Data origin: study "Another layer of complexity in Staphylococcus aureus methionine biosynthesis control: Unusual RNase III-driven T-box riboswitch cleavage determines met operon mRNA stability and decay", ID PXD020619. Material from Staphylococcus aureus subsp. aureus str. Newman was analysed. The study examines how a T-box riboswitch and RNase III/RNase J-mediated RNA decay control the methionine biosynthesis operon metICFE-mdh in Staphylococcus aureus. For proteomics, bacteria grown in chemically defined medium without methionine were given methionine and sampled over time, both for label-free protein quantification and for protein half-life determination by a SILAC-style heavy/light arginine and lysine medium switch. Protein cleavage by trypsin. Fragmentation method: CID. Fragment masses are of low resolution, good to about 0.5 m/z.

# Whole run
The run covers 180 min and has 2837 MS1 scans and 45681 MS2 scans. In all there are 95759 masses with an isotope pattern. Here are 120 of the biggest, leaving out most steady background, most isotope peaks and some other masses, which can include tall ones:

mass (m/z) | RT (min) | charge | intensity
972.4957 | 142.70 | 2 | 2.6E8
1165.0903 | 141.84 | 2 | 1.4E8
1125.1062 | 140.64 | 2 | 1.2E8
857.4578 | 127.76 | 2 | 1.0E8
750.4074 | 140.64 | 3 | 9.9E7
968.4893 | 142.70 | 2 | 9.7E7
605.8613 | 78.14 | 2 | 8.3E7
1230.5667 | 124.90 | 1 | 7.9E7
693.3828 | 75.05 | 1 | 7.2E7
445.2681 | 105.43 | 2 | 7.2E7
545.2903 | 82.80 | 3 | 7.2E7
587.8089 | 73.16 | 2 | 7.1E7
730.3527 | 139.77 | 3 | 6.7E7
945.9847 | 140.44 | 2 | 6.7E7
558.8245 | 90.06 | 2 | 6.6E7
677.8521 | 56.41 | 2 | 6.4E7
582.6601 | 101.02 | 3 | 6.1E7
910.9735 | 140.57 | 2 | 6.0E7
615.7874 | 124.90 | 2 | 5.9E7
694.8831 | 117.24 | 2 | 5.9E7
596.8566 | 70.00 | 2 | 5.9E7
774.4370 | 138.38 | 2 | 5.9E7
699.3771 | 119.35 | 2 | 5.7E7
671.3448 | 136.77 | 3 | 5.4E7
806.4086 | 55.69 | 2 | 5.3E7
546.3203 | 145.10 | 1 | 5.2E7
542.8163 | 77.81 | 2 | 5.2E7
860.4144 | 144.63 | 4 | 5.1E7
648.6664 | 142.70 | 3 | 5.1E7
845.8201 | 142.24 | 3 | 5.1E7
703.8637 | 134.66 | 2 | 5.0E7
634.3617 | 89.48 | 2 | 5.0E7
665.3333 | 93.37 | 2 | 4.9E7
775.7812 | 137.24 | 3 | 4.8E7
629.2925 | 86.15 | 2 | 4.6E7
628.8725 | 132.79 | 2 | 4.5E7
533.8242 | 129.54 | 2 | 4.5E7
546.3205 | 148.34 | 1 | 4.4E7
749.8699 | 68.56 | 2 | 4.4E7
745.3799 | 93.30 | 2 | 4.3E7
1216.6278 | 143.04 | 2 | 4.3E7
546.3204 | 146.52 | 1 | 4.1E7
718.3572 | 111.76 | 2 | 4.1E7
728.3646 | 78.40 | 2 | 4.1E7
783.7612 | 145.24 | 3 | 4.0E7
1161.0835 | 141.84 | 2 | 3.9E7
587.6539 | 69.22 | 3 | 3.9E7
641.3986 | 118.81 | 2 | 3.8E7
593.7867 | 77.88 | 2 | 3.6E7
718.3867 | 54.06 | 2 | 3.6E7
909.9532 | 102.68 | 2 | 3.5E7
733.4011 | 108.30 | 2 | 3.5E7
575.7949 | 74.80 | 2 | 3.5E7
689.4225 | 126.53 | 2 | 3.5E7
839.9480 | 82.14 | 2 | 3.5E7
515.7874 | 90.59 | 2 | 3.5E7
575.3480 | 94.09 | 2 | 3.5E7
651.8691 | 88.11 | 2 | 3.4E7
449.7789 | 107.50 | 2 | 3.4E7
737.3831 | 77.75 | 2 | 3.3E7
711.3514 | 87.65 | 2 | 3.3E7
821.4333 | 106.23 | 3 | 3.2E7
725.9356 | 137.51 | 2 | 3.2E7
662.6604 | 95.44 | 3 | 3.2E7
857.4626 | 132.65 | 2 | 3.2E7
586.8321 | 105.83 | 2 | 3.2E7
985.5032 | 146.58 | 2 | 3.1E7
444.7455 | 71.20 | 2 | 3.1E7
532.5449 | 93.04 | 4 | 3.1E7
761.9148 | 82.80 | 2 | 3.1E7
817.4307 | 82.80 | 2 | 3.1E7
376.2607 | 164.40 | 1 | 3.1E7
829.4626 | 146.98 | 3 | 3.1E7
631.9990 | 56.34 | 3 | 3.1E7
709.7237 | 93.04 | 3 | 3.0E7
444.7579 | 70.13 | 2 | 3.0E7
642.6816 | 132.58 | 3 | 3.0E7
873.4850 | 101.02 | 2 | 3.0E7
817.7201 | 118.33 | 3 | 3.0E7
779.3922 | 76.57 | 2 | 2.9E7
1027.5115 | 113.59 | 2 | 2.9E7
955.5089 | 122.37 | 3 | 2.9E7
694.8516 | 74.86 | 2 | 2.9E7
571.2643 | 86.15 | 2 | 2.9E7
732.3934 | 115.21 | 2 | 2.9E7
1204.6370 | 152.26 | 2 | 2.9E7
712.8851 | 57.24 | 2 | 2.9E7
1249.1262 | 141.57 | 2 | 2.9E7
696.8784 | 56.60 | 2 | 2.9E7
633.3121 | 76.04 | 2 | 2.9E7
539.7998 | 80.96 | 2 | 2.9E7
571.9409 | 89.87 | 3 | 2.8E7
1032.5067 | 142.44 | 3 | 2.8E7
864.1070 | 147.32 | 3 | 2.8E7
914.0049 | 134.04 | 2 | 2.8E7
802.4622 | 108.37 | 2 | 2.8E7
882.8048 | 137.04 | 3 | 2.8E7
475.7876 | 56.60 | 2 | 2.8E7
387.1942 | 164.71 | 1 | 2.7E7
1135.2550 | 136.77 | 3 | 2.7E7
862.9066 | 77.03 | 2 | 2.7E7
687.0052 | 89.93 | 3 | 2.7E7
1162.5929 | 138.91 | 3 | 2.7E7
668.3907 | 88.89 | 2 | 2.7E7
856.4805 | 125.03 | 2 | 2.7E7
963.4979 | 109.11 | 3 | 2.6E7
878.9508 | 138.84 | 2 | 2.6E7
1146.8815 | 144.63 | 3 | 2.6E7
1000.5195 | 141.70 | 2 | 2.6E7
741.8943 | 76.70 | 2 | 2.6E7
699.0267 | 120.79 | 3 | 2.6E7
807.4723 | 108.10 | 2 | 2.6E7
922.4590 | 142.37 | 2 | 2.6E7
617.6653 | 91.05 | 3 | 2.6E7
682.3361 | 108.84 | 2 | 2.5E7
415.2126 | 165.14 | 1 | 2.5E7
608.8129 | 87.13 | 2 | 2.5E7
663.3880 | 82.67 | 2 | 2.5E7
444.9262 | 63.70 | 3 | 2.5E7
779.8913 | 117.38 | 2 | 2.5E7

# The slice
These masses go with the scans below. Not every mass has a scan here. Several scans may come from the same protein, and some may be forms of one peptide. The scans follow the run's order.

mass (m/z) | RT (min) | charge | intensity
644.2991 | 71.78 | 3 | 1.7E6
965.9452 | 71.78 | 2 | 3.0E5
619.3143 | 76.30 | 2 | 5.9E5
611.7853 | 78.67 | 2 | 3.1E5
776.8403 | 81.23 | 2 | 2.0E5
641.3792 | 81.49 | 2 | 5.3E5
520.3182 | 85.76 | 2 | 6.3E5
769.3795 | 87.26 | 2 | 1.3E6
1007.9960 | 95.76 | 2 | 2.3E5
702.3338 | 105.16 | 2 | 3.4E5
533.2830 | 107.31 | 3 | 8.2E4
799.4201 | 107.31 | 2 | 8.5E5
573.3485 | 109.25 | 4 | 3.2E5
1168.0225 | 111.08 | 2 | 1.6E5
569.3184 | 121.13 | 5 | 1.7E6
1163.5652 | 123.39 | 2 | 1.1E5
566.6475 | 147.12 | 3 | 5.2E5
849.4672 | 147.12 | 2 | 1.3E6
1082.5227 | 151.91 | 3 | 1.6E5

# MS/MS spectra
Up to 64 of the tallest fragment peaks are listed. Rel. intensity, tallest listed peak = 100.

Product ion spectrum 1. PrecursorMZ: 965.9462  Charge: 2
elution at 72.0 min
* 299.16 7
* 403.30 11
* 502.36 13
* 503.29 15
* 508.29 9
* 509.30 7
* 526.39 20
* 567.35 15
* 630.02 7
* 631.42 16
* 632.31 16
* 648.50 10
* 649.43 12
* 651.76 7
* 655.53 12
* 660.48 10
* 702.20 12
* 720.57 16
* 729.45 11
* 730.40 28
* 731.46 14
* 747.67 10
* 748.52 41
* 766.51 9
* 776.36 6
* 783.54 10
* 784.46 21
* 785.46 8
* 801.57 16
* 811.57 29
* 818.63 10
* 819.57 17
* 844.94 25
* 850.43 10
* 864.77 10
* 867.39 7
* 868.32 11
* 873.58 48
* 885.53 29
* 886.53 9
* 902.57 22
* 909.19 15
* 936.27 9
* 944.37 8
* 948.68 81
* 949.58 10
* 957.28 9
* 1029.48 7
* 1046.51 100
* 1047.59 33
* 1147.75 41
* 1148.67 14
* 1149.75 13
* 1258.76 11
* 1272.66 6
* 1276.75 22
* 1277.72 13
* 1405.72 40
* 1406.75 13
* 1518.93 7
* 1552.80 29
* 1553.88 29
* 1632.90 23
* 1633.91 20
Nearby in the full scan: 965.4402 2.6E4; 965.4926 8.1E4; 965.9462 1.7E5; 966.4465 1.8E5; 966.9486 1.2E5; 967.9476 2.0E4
Ranking:
- NAGK(+8)FEETPC(cam)EFVDGSK(+8) (0.99)
Interpreted peaks: 1046.51 y9 | 873.58 y15^2 | 1147.75 y10 | 1405.72 y12 | 1047.59 y9+i | 1552.80 y13 | 885.53 b8 | 1553.88 y13+i | 844.94 y14^2 | 1632.90 b14 | 1276.75 y11 | 784.46 b7 | 1633.91 b14+i | 526.39 b5 | 909.19 y16^2 | 1148.67 y10+i | 1406.75 y12+i | 1277.72 y11+i | 655.53 b6 | 660.48 y6 | 957.28 prec-H2O^2 | 508.29 b5-H2O | 886.53 b8+i | 766.51 b7-H2O | 785.46 b7+i | 867.39 b8-H2O | 630.02 y11-H2O^2 | 299.16 y3 | 1029.48 y9-NH3

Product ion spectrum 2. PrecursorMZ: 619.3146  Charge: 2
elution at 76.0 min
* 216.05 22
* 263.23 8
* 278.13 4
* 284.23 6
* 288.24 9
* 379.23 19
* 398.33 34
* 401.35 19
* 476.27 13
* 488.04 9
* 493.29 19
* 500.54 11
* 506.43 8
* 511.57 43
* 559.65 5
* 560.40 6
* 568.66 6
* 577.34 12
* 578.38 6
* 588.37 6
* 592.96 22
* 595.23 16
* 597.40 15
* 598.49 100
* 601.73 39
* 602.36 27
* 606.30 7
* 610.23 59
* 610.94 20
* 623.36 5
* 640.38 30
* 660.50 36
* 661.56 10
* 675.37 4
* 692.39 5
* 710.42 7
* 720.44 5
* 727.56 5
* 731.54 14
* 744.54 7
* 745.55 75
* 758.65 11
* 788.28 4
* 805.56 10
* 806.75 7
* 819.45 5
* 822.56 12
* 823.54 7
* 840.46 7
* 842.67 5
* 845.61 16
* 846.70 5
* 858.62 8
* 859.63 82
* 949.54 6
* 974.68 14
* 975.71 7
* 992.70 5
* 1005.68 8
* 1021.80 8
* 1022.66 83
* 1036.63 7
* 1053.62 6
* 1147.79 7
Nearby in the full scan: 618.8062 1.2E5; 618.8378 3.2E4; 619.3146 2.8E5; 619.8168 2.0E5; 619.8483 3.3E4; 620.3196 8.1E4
Ranking:
- TNYNFSINVR(+10) (0.99)
Interpreted peaks: 598.49 y5 | 1022.66 y8 | 859.63 y7 | 745.55 y6 | 610.23 prec-H2O^2 | 511.57 y4 | 398.33 y3 | 640.38 b5 | 379.23 b3 | 493.29 b4 | 476.27 b4-NH3 | 822.56 b7-H2O | 1005.68 y8-NH3 | 1036.63 b9-NH3 | 710.42 b6-NH3 | 840.46 b7 | 1053.62 b9 | 284.23 y2 | 623.36 b5-NH3 | 727.56 y6-H2O

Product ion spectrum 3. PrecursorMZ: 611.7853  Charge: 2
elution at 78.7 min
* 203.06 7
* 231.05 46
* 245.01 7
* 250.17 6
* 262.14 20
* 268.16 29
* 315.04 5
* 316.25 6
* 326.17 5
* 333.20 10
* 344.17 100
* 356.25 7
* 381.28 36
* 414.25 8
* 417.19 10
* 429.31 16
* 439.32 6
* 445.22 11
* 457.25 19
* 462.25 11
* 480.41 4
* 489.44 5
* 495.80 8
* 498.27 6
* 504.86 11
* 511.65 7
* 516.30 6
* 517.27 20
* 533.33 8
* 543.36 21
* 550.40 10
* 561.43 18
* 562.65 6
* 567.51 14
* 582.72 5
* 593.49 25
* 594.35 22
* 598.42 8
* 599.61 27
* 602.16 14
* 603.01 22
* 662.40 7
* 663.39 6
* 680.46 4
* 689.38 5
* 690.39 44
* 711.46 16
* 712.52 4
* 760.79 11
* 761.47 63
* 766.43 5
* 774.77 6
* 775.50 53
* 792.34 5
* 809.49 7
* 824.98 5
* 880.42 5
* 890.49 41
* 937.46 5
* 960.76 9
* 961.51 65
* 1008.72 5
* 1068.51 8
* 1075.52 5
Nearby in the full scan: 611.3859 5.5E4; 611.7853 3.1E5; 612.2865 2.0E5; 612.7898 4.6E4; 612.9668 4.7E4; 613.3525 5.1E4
Ranking:
- FNAEAFEQMK(+8) (0.99)
Interpreted peaks: 961.51 y8 | 761.47 y6 | 690.39 y5 | 890.49 y7 | 381.28 y6^2 | 268.16 y2-H2O | 603.01 prec-H2O^2 | 543.36 y4 | 262.14 b2 | 462.25 b4 | 445.22 b4-NH3 | 333.20 b3 | 533.33 b5 | 1068.51 b9 | 414.25 y3 | 809.49 b7 | 245.01 b2-NH3 | 662.40 b6-H2O | 516.30 b5-NH3 | 316.25 b3-NH3 | 792.34 b7-NH3 | 1075.52 y9 | 937.46 b8 | 680.46 b6

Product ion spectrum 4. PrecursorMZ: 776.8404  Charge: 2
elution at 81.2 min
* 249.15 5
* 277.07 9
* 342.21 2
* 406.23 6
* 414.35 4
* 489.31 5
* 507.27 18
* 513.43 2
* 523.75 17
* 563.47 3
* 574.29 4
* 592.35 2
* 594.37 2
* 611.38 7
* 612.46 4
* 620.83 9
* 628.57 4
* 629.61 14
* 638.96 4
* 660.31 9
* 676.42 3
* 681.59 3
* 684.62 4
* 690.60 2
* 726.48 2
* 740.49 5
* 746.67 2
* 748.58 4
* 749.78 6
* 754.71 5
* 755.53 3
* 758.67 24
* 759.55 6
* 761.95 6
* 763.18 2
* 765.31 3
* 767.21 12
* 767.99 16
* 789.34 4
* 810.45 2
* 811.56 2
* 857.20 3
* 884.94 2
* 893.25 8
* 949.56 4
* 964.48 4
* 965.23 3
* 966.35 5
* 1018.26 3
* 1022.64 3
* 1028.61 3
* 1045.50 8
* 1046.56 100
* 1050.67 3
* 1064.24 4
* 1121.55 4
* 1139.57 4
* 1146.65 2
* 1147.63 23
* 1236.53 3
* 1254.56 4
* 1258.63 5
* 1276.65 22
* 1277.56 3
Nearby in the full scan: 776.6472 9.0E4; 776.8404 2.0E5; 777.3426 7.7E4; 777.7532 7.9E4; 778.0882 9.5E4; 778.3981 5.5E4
Against scan 1, this peptide measures about 378.21 Da lighter. Shared peaks include scan 1's y6, y9, y10 and y11. Shifted by that mass: scan 1's b6 to 277.07 (b2 here), b7 to 406.23 (b3 here), b8 to 507.27 (b4 here), b14 to 1254.56 (b10 here).
Ranking:
- FEETPC(cam)EFVDGSK(+8) (0.99)
Interpreted peaks: 1046.56 y9 | 1147.63 y10 | 1276.65 y11 | 507.27 b4 | 523.75 y9^2 | 767.99 prec-H2O^2 | 277.07 b2 | 660.31 y6 | 406.23 b3 | 249.15 a2 | 489.31 b4-H2O | 1258.63 y11-H2O | 414.35 y4 | 1139.57 b9 | 949.56 y8 | 638.96 y11^2 | 1254.56 b10 | 574.29 y10^2 | 1121.55 b9-H2O | 1236.53 b10-H2O | 1028.61 y9-H2O | 1277.56 y11+i | 513.43 y5

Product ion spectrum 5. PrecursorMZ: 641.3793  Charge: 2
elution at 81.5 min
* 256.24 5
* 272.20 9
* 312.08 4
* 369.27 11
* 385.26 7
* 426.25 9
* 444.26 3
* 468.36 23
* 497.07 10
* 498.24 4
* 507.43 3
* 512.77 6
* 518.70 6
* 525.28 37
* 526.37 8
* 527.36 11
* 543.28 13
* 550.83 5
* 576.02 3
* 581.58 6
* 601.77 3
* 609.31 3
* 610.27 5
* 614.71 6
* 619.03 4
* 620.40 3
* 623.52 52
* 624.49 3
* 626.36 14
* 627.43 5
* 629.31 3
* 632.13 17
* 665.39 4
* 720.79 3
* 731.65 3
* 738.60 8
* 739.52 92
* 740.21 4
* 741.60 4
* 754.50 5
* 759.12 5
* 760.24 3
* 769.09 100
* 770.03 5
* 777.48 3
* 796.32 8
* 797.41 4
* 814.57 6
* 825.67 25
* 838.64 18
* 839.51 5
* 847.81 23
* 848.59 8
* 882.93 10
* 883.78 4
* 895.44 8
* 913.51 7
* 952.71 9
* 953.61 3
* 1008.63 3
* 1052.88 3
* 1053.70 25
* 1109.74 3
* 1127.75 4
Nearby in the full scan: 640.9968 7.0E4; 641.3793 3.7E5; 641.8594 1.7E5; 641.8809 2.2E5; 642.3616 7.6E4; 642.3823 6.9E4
Ranking:
- EVTNVTGIVLTK(+8) (0.99)
Interpreted peaks: 739.52 y7 | 525.28 b5-H2O | 1053.70 y10 | 468.36 y4 | 838.64 y8 | 626.36 b6-H2O | 543.28 b5 | 527.36 y10^2 | 369.27 y3 | 426.25 b4-H2O | 952.71 y9 | 895.44 b9-H2O | 913.51 b9 | 581.58 y5 | 814.57 b8 | 839.51 y8+i | 256.24 y2 | 1127.75 b11 | 444.26 b4 | 620.40 y6-H2O | 953.61 y9+i | 1109.74 b11-H2O | 1008.63 b10-H2O

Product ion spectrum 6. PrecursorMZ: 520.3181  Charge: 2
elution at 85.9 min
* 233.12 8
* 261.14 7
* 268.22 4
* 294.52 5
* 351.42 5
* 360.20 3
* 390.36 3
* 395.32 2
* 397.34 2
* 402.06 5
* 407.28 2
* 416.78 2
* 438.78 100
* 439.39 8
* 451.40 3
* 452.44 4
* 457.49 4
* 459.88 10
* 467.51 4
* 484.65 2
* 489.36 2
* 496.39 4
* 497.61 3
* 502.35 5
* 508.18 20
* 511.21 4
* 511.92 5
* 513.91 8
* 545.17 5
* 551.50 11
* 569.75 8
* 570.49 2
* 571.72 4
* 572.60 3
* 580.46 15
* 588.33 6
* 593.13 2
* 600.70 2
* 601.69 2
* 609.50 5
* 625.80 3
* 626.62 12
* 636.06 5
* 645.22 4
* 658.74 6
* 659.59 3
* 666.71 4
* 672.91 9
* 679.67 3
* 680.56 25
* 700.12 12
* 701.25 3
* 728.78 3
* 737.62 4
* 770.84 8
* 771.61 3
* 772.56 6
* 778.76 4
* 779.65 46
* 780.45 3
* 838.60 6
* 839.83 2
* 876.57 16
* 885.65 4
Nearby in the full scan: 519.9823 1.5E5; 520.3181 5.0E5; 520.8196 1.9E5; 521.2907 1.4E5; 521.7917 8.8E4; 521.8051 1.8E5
Ranking:
- YPVEVAILK(+8) (0.99)
Interpreted peaks: 438.78 y8^2 | 779.65 y7 | 680.56 y6 | 876.57 y8 | 551.50 y5 | 233.12 a2 | 261.14 b2 | 588.33 b5 | 772.56 b7 | 452.44 y4 | 885.65 b8 | 268.22 y2 | 360.20 b3 | 489.36 b4

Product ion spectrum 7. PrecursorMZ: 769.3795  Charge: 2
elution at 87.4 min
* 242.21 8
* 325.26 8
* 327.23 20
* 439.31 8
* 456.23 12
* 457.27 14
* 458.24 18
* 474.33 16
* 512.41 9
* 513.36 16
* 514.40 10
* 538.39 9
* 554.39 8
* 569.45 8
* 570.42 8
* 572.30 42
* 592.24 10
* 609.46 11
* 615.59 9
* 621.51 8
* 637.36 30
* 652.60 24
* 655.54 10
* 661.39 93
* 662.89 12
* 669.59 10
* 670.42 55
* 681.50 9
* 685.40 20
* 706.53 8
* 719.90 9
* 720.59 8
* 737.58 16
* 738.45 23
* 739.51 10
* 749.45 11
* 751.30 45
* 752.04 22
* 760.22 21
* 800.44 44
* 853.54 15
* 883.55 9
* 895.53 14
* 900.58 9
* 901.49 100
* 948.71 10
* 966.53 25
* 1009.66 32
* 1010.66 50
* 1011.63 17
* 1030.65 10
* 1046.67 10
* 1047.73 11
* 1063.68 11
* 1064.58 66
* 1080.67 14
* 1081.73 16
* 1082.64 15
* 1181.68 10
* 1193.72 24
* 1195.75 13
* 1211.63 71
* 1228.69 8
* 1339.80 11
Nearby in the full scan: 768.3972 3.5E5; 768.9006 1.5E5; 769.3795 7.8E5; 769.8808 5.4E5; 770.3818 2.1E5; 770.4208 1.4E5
Ranking:
- VVQFYTDLNTDGR(+10) (0.99)
Interpreted peaks: 901.49 y8 | 661.39 y11-H2O^2 | 1211.63 y10 | 1064.58 y9 | 670.42 y11^2 | 800.44 y7 | 572.30 y5 | 637.36 b5 | 966.53 b8 | 738.45 b6 | 327.23 b3 | 685.40 y6 | 458.24 y4 | 474.33 b4 | 853.54 b7 | 1080.67 b9 | 457.27 b4-NH3 | 456.23 b4-H2O | 1339.80 y11 | 609.46 a5 | 1181.68 b10 | 739.51 b6+i | 719.90 y12^2 | 242.21 y2 | 554.39 y5-H2O

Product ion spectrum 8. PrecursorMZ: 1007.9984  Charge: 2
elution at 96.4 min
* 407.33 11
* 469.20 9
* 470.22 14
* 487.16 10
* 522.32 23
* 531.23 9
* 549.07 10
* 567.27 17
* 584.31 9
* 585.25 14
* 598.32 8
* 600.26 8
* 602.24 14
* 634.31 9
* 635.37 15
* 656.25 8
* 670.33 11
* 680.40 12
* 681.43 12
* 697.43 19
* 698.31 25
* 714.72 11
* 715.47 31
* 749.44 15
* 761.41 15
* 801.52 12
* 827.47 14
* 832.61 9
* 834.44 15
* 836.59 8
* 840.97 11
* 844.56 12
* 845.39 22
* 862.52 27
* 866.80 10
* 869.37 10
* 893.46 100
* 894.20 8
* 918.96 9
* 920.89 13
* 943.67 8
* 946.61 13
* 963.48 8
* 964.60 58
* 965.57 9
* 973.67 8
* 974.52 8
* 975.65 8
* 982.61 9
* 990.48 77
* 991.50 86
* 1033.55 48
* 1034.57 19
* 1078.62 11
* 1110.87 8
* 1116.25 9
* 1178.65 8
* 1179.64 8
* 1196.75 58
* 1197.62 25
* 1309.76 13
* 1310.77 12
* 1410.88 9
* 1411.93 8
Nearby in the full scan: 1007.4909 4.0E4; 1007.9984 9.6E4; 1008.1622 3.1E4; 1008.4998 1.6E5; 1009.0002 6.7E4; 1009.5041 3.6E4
Ranking:
- TFVEQTIYSNAYQSDLK(+8) (0.99)
Interpreted peaks: 964.60 b8-H2O | 1196.75 y10 | 1033.55 y9 | 1197.62 y10+i | 1034.57 y9+i | 834.44 y14^2 | 761.41 y6 | 470.22 y4 | 946.61 y8 | 1309.76 y11 | 801.52 b7-H2O | 1310.77 y11+i | 982.61 b8 | 1410.88 y12 | 965.57 b8-H2O+i | 832.61 y7 | 598.32 y5 | 1411.93 y12+i

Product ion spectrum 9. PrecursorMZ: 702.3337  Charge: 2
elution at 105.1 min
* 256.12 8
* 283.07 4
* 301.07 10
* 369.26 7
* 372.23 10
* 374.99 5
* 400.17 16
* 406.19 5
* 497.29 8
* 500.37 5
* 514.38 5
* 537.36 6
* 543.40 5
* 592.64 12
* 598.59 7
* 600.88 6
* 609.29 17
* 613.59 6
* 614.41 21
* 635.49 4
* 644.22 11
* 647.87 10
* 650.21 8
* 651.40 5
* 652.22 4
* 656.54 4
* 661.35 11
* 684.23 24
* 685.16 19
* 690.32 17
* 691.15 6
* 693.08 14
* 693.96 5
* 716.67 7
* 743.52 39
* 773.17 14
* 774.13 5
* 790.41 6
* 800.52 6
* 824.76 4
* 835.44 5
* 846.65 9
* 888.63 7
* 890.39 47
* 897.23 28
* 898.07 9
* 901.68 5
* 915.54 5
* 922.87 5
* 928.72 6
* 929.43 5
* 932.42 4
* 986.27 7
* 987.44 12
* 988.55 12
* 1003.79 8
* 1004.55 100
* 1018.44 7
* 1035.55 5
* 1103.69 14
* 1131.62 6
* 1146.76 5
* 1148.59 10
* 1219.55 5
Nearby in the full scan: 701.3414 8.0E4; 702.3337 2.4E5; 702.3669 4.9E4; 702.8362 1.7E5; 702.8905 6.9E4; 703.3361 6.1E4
Ranking:
- DANVNFENMLAR(+10) (0.99)
Interpreted peaks: 1004.55 y8 | 890.39 y7 | 743.52 y6 | 614.41 y5 | 609.29 y10^2 | 400.17 b4 | 1103.69 y9 | 987.44 y8-NH3 | 661.35 b6 | 644.22 b6-NH3 | 1148.59 b10 | 372.23 a4 or y6^2 | 301.07 b3 | 497.29 b5-NH3 | 256.12 y2 | 369.26 y3 | 1018.44 b9-NH3 | 790.41 b7 | 1131.62 b10-NH3 | 500.37 y4 | 514.38 b5 | 1219.55 b11 | 1035.55 b9 | 283.07 b3-H2O

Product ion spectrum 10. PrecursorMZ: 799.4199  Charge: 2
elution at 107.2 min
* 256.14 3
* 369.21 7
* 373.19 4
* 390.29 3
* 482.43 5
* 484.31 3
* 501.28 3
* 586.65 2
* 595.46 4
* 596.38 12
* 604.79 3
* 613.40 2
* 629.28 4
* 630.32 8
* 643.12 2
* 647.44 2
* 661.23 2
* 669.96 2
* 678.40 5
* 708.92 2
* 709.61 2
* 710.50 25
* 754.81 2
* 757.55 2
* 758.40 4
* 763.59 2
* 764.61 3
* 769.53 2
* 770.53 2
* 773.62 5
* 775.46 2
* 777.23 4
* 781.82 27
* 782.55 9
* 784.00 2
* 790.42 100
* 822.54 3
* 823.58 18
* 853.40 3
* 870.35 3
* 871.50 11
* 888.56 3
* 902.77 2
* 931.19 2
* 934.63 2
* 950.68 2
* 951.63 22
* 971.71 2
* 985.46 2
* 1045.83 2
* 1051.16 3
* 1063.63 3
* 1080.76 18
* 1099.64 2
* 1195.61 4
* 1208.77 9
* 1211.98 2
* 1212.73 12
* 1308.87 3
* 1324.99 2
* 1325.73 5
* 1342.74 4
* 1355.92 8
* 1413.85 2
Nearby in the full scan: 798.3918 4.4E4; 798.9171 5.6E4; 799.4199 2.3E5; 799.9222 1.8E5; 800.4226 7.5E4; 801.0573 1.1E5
Ranking:
- QNFQEQLNNLIAR(+10) (0.99)
Interpreted peaks: 790.42 prec-H2O^2 | 710.50 y6 | 951.63 y8 | 823.58 y7 | 1080.76 y9 | 1212.73 b10-NH3 | 596.38 y5 | 871.50 b7-NH3 | 1208.77 y10 | 1355.92 y11 | 630.32 b5-NH3 | 369.21 y3 | 678.40 y11^2 | 482.43 y4 | 1325.73 b11-NH3 | 373.19 b3-NH3 | 1342.74 b11 | 629.28 b5-H2O | 758.40 b6-NH3 | 256.14 y2 | 888.56 b7 | 501.28 b4-NH3 | 1063.63 y9-NH3 | 390.29 b3 | 647.44 b5 | 1099.64 b9-NH3 | 775.46 b6 | 934.63 y8-NH3 | 1413.85 b12 | 757.55 b6-H2O | 985.46 b8-NH3

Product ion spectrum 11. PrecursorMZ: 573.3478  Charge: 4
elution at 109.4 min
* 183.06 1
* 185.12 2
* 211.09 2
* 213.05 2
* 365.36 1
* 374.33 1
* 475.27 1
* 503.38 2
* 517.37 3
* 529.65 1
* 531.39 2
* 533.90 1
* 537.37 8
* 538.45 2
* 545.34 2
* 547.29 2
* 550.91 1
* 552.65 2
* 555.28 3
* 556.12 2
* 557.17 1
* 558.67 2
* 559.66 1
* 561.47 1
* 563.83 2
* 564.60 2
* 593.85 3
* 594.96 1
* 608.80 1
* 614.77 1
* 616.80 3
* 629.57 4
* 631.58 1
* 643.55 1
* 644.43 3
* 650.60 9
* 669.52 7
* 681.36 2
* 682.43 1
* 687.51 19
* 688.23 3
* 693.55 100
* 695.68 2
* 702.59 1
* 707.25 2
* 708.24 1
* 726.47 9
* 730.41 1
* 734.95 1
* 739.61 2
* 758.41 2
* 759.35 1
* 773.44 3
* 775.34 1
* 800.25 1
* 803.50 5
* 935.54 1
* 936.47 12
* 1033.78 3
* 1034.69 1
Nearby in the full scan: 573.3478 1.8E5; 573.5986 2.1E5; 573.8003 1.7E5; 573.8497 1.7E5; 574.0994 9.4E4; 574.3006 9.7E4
Ranking: no peptide assigned

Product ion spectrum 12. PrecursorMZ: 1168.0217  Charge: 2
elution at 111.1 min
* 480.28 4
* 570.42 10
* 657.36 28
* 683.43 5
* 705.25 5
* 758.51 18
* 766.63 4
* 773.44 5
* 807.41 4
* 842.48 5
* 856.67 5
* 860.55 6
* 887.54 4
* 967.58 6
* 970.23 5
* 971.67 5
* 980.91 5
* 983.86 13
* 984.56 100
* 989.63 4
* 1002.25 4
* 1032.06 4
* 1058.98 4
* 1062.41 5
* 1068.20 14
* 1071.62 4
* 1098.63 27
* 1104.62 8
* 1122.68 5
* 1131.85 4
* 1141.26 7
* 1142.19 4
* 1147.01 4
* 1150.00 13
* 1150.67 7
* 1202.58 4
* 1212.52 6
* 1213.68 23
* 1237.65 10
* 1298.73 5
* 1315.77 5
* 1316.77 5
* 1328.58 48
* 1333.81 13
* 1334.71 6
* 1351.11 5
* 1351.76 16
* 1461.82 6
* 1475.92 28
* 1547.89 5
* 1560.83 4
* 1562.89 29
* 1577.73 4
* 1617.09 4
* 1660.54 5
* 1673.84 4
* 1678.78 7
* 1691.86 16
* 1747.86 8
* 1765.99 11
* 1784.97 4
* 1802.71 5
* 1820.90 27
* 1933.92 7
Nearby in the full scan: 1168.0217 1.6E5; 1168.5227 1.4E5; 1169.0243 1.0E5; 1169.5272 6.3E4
Ranking:
- SLNSIEESFDDNPETSWQAR(+10) (0.99)
Interpreted peaks: 984.56 y8 | 1328.58 y11 | 1562.89 y13 | 657.36 y5 | 1475.92 y12 | 1820.90 y15 | 1098.63 y9 | 1213.68 y10 | 758.51 y6 | 1351.76 b12 | 1691.86 y14 | 1068.20 y18^2 | 1333.81 b12-H2O | 1765.99 b16 | 1237.65 b11 | 570.42 y4 | 1747.86 b16-H2O | 1104.62 b10-H2O | 1678.78 b15 | 860.55 b8 | 842.48 b8-H2O | 1122.68 b10 | 773.44 b7 | 989.63 b9-H2O | 1577.73 b14 | 887.54 y7 | 1673.84 y14-H2O | 1560.83 b14-NH3

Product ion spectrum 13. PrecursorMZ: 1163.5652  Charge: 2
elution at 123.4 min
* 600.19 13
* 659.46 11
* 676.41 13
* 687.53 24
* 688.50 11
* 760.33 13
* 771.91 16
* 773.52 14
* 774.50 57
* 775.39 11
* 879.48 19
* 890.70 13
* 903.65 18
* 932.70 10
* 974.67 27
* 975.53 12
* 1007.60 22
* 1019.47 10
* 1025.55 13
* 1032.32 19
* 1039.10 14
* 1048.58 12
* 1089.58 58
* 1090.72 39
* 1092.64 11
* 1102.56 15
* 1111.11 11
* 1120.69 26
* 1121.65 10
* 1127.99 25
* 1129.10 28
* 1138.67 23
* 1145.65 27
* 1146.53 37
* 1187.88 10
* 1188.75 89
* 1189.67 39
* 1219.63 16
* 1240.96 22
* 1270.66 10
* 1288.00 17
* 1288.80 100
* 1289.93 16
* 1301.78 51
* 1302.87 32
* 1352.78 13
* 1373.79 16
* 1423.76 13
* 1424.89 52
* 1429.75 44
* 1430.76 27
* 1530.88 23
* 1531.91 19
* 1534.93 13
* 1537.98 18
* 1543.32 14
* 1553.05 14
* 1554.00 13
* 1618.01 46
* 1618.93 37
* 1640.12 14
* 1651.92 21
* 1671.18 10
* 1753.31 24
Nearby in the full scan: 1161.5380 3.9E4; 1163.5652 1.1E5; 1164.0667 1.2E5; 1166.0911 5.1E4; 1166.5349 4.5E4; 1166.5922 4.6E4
Ranking:
- TVEDTYSTGAIVDSISSSVQMK(+8) (0.99)
Interpreted peaks: 1188.75 y11 | 1089.58 y10 | 774.50 y7 | 1301.78 y12 | 1618.01 y16 | 1429.75 y14 | 1090.72 y10+i | 1189.67 y11+i | 1618.93 y16+i | 1302.87 y12+i | 1430.76 y14+i | 974.67 y9 | 1120.69 b11-H2O | 687.53 y6 | 1138.67 b11 | 1530.88 y15 | 1007.60 b10-H2O | 879.48 b8-H2O | 1531.91 y15+i | 1219.63 b12-H2O | 1352.78 b13 | 1025.55 b10 | 1534.93 b15-H2O | 975.53 y9+i | 688.50 y6+i | 775.39 y7+i | 1121.65 b11-H2O+i

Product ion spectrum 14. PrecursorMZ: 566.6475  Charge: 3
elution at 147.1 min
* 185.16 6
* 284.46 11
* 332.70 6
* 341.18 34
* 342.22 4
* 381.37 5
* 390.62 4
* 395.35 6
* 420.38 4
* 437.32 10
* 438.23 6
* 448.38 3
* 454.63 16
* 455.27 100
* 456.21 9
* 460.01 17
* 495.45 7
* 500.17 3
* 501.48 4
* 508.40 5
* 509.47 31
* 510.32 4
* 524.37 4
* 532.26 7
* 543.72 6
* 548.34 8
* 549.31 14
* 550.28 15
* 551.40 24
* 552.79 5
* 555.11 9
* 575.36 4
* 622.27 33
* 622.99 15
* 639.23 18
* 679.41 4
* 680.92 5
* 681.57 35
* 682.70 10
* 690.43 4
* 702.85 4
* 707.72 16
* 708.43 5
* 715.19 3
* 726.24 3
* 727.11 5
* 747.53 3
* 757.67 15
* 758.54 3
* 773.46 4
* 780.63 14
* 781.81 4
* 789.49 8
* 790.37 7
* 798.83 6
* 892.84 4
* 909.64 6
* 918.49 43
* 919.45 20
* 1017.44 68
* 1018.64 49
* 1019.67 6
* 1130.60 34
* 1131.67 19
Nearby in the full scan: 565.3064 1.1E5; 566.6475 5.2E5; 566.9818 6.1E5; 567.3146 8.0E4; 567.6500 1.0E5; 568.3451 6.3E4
Ranking:
- WFLQDVEVLINGVR(+10) (0.99)
Interpreted peaks: 455.27 y4 | 1017.44 b8 | 918.49 b7 | 681.57 y6 | 341.18 y3 | 1130.60 b9 | 622.27 b10^2 | 509.47 b8^2 | 551.40 y5-NH3 | 919.45 b7+i | 1131.67 b9+i | 460.01 b7^2 | 707.72 b12^2 | 757.67 b13^2 | 550.28 y5-H2O | 780.63 y7 | 284.46 y2 or y5^2 | 437.32 y4-H2O | 682.70 y6+i | 456.21 y4+i | 789.49 b6 | 185.16 y1 | 909.64 y8 | 781.81 y7+i | 690.43 b5 | 679.41 b11^2 | 575.36 b4

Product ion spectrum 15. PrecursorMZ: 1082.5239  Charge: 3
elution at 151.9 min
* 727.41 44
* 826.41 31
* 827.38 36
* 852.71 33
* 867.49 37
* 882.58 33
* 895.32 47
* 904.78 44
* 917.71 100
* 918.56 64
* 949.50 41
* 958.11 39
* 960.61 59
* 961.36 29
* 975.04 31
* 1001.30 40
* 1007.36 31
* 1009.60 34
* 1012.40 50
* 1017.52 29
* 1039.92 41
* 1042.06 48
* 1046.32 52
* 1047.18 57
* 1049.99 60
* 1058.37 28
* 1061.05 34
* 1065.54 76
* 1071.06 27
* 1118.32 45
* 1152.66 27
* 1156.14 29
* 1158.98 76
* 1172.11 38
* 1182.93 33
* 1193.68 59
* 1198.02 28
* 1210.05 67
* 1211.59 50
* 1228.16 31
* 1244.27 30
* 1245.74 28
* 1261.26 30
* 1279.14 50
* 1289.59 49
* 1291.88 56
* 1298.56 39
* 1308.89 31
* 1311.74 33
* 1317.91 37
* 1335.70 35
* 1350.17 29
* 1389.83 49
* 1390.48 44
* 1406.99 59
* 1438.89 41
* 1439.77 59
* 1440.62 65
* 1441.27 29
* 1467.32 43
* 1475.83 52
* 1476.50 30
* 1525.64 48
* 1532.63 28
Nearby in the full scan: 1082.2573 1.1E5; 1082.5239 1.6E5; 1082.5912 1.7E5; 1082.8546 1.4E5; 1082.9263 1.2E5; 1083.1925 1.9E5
Ranking: unknown

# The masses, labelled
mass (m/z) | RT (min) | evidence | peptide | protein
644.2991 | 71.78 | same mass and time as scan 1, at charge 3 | NAGK(+8)FEETPC(cam)EFVDGSK(+8) | Uncharacterized protein (A0AAP2JV11)
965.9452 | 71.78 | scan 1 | NAGK(+8)FEETPC(cam)EFVDGSK(+8) | Uncharacterized protein (A0AAP2JV11)
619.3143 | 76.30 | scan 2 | TNYNFSINVR(+10) | Uncharacterized protein (A0AAP2JV11)
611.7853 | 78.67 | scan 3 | FNAEAFEQMK(+8) | D-isomer specific 2-hydroxyacid dehydrogenase (A0A0H3KBQ5)
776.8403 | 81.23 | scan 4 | FEETPC(cam)EFVDGSK(+8) | Uncharacterized protein (A0AAP2JV11)
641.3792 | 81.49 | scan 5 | EVTNVTGIVLTK(+8) | ftsY
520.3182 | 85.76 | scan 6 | YPVEVAILK(+8) | Uncharacterized protein (A0A0H3KCS1)
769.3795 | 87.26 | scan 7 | VVQFYTDLNTDGR(+10) | rpoE
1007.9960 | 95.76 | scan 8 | TFVEQTIYSNAYQSDLK(+8) | Uncharacterized protein (A0A0H3K5L3)
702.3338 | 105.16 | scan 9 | DANVNFENMLAR(+10) | lpdA
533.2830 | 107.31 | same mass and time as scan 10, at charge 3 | QNFQEQLNNLIAR(+10) | ftsY
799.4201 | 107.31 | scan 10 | QNFQEQLNNLIAR(+10) | ftsY
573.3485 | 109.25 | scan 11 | not assigned | -
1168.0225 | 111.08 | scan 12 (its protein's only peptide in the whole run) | SLNSIEESFDDNPETSWQAR(+10) | Acetyltransferase, GNAT family protein (A0A0H3KEH8) (rests on one peptide)
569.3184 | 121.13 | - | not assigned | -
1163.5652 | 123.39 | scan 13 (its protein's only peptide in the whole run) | TVEDTYSTGAIVDSISSSVQMK(+8) | Formate/nitrite transporter family protein (A0A0H3KAA3) (rests on one peptide)
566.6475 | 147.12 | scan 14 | WFLQDVEVLINGVR(+10) | rapA
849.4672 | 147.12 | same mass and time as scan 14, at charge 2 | WFLQDVEVLINGVR(+10) | rapA
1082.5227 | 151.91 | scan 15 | not assigned | -

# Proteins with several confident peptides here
- Scans 1, 2 and 4: 3 peptides of Uncharacterized protein (CNH36_10560, A0AAP2JV11). These scans cover residues 3-29 of its 78 residues.
- Scans 5 and 10: 2 peptides of Signal recognition particle receptor FtsY (ftsY, A0A0H3KG31). These scans cover residues 97-109 and 329-340 of its 416 residues.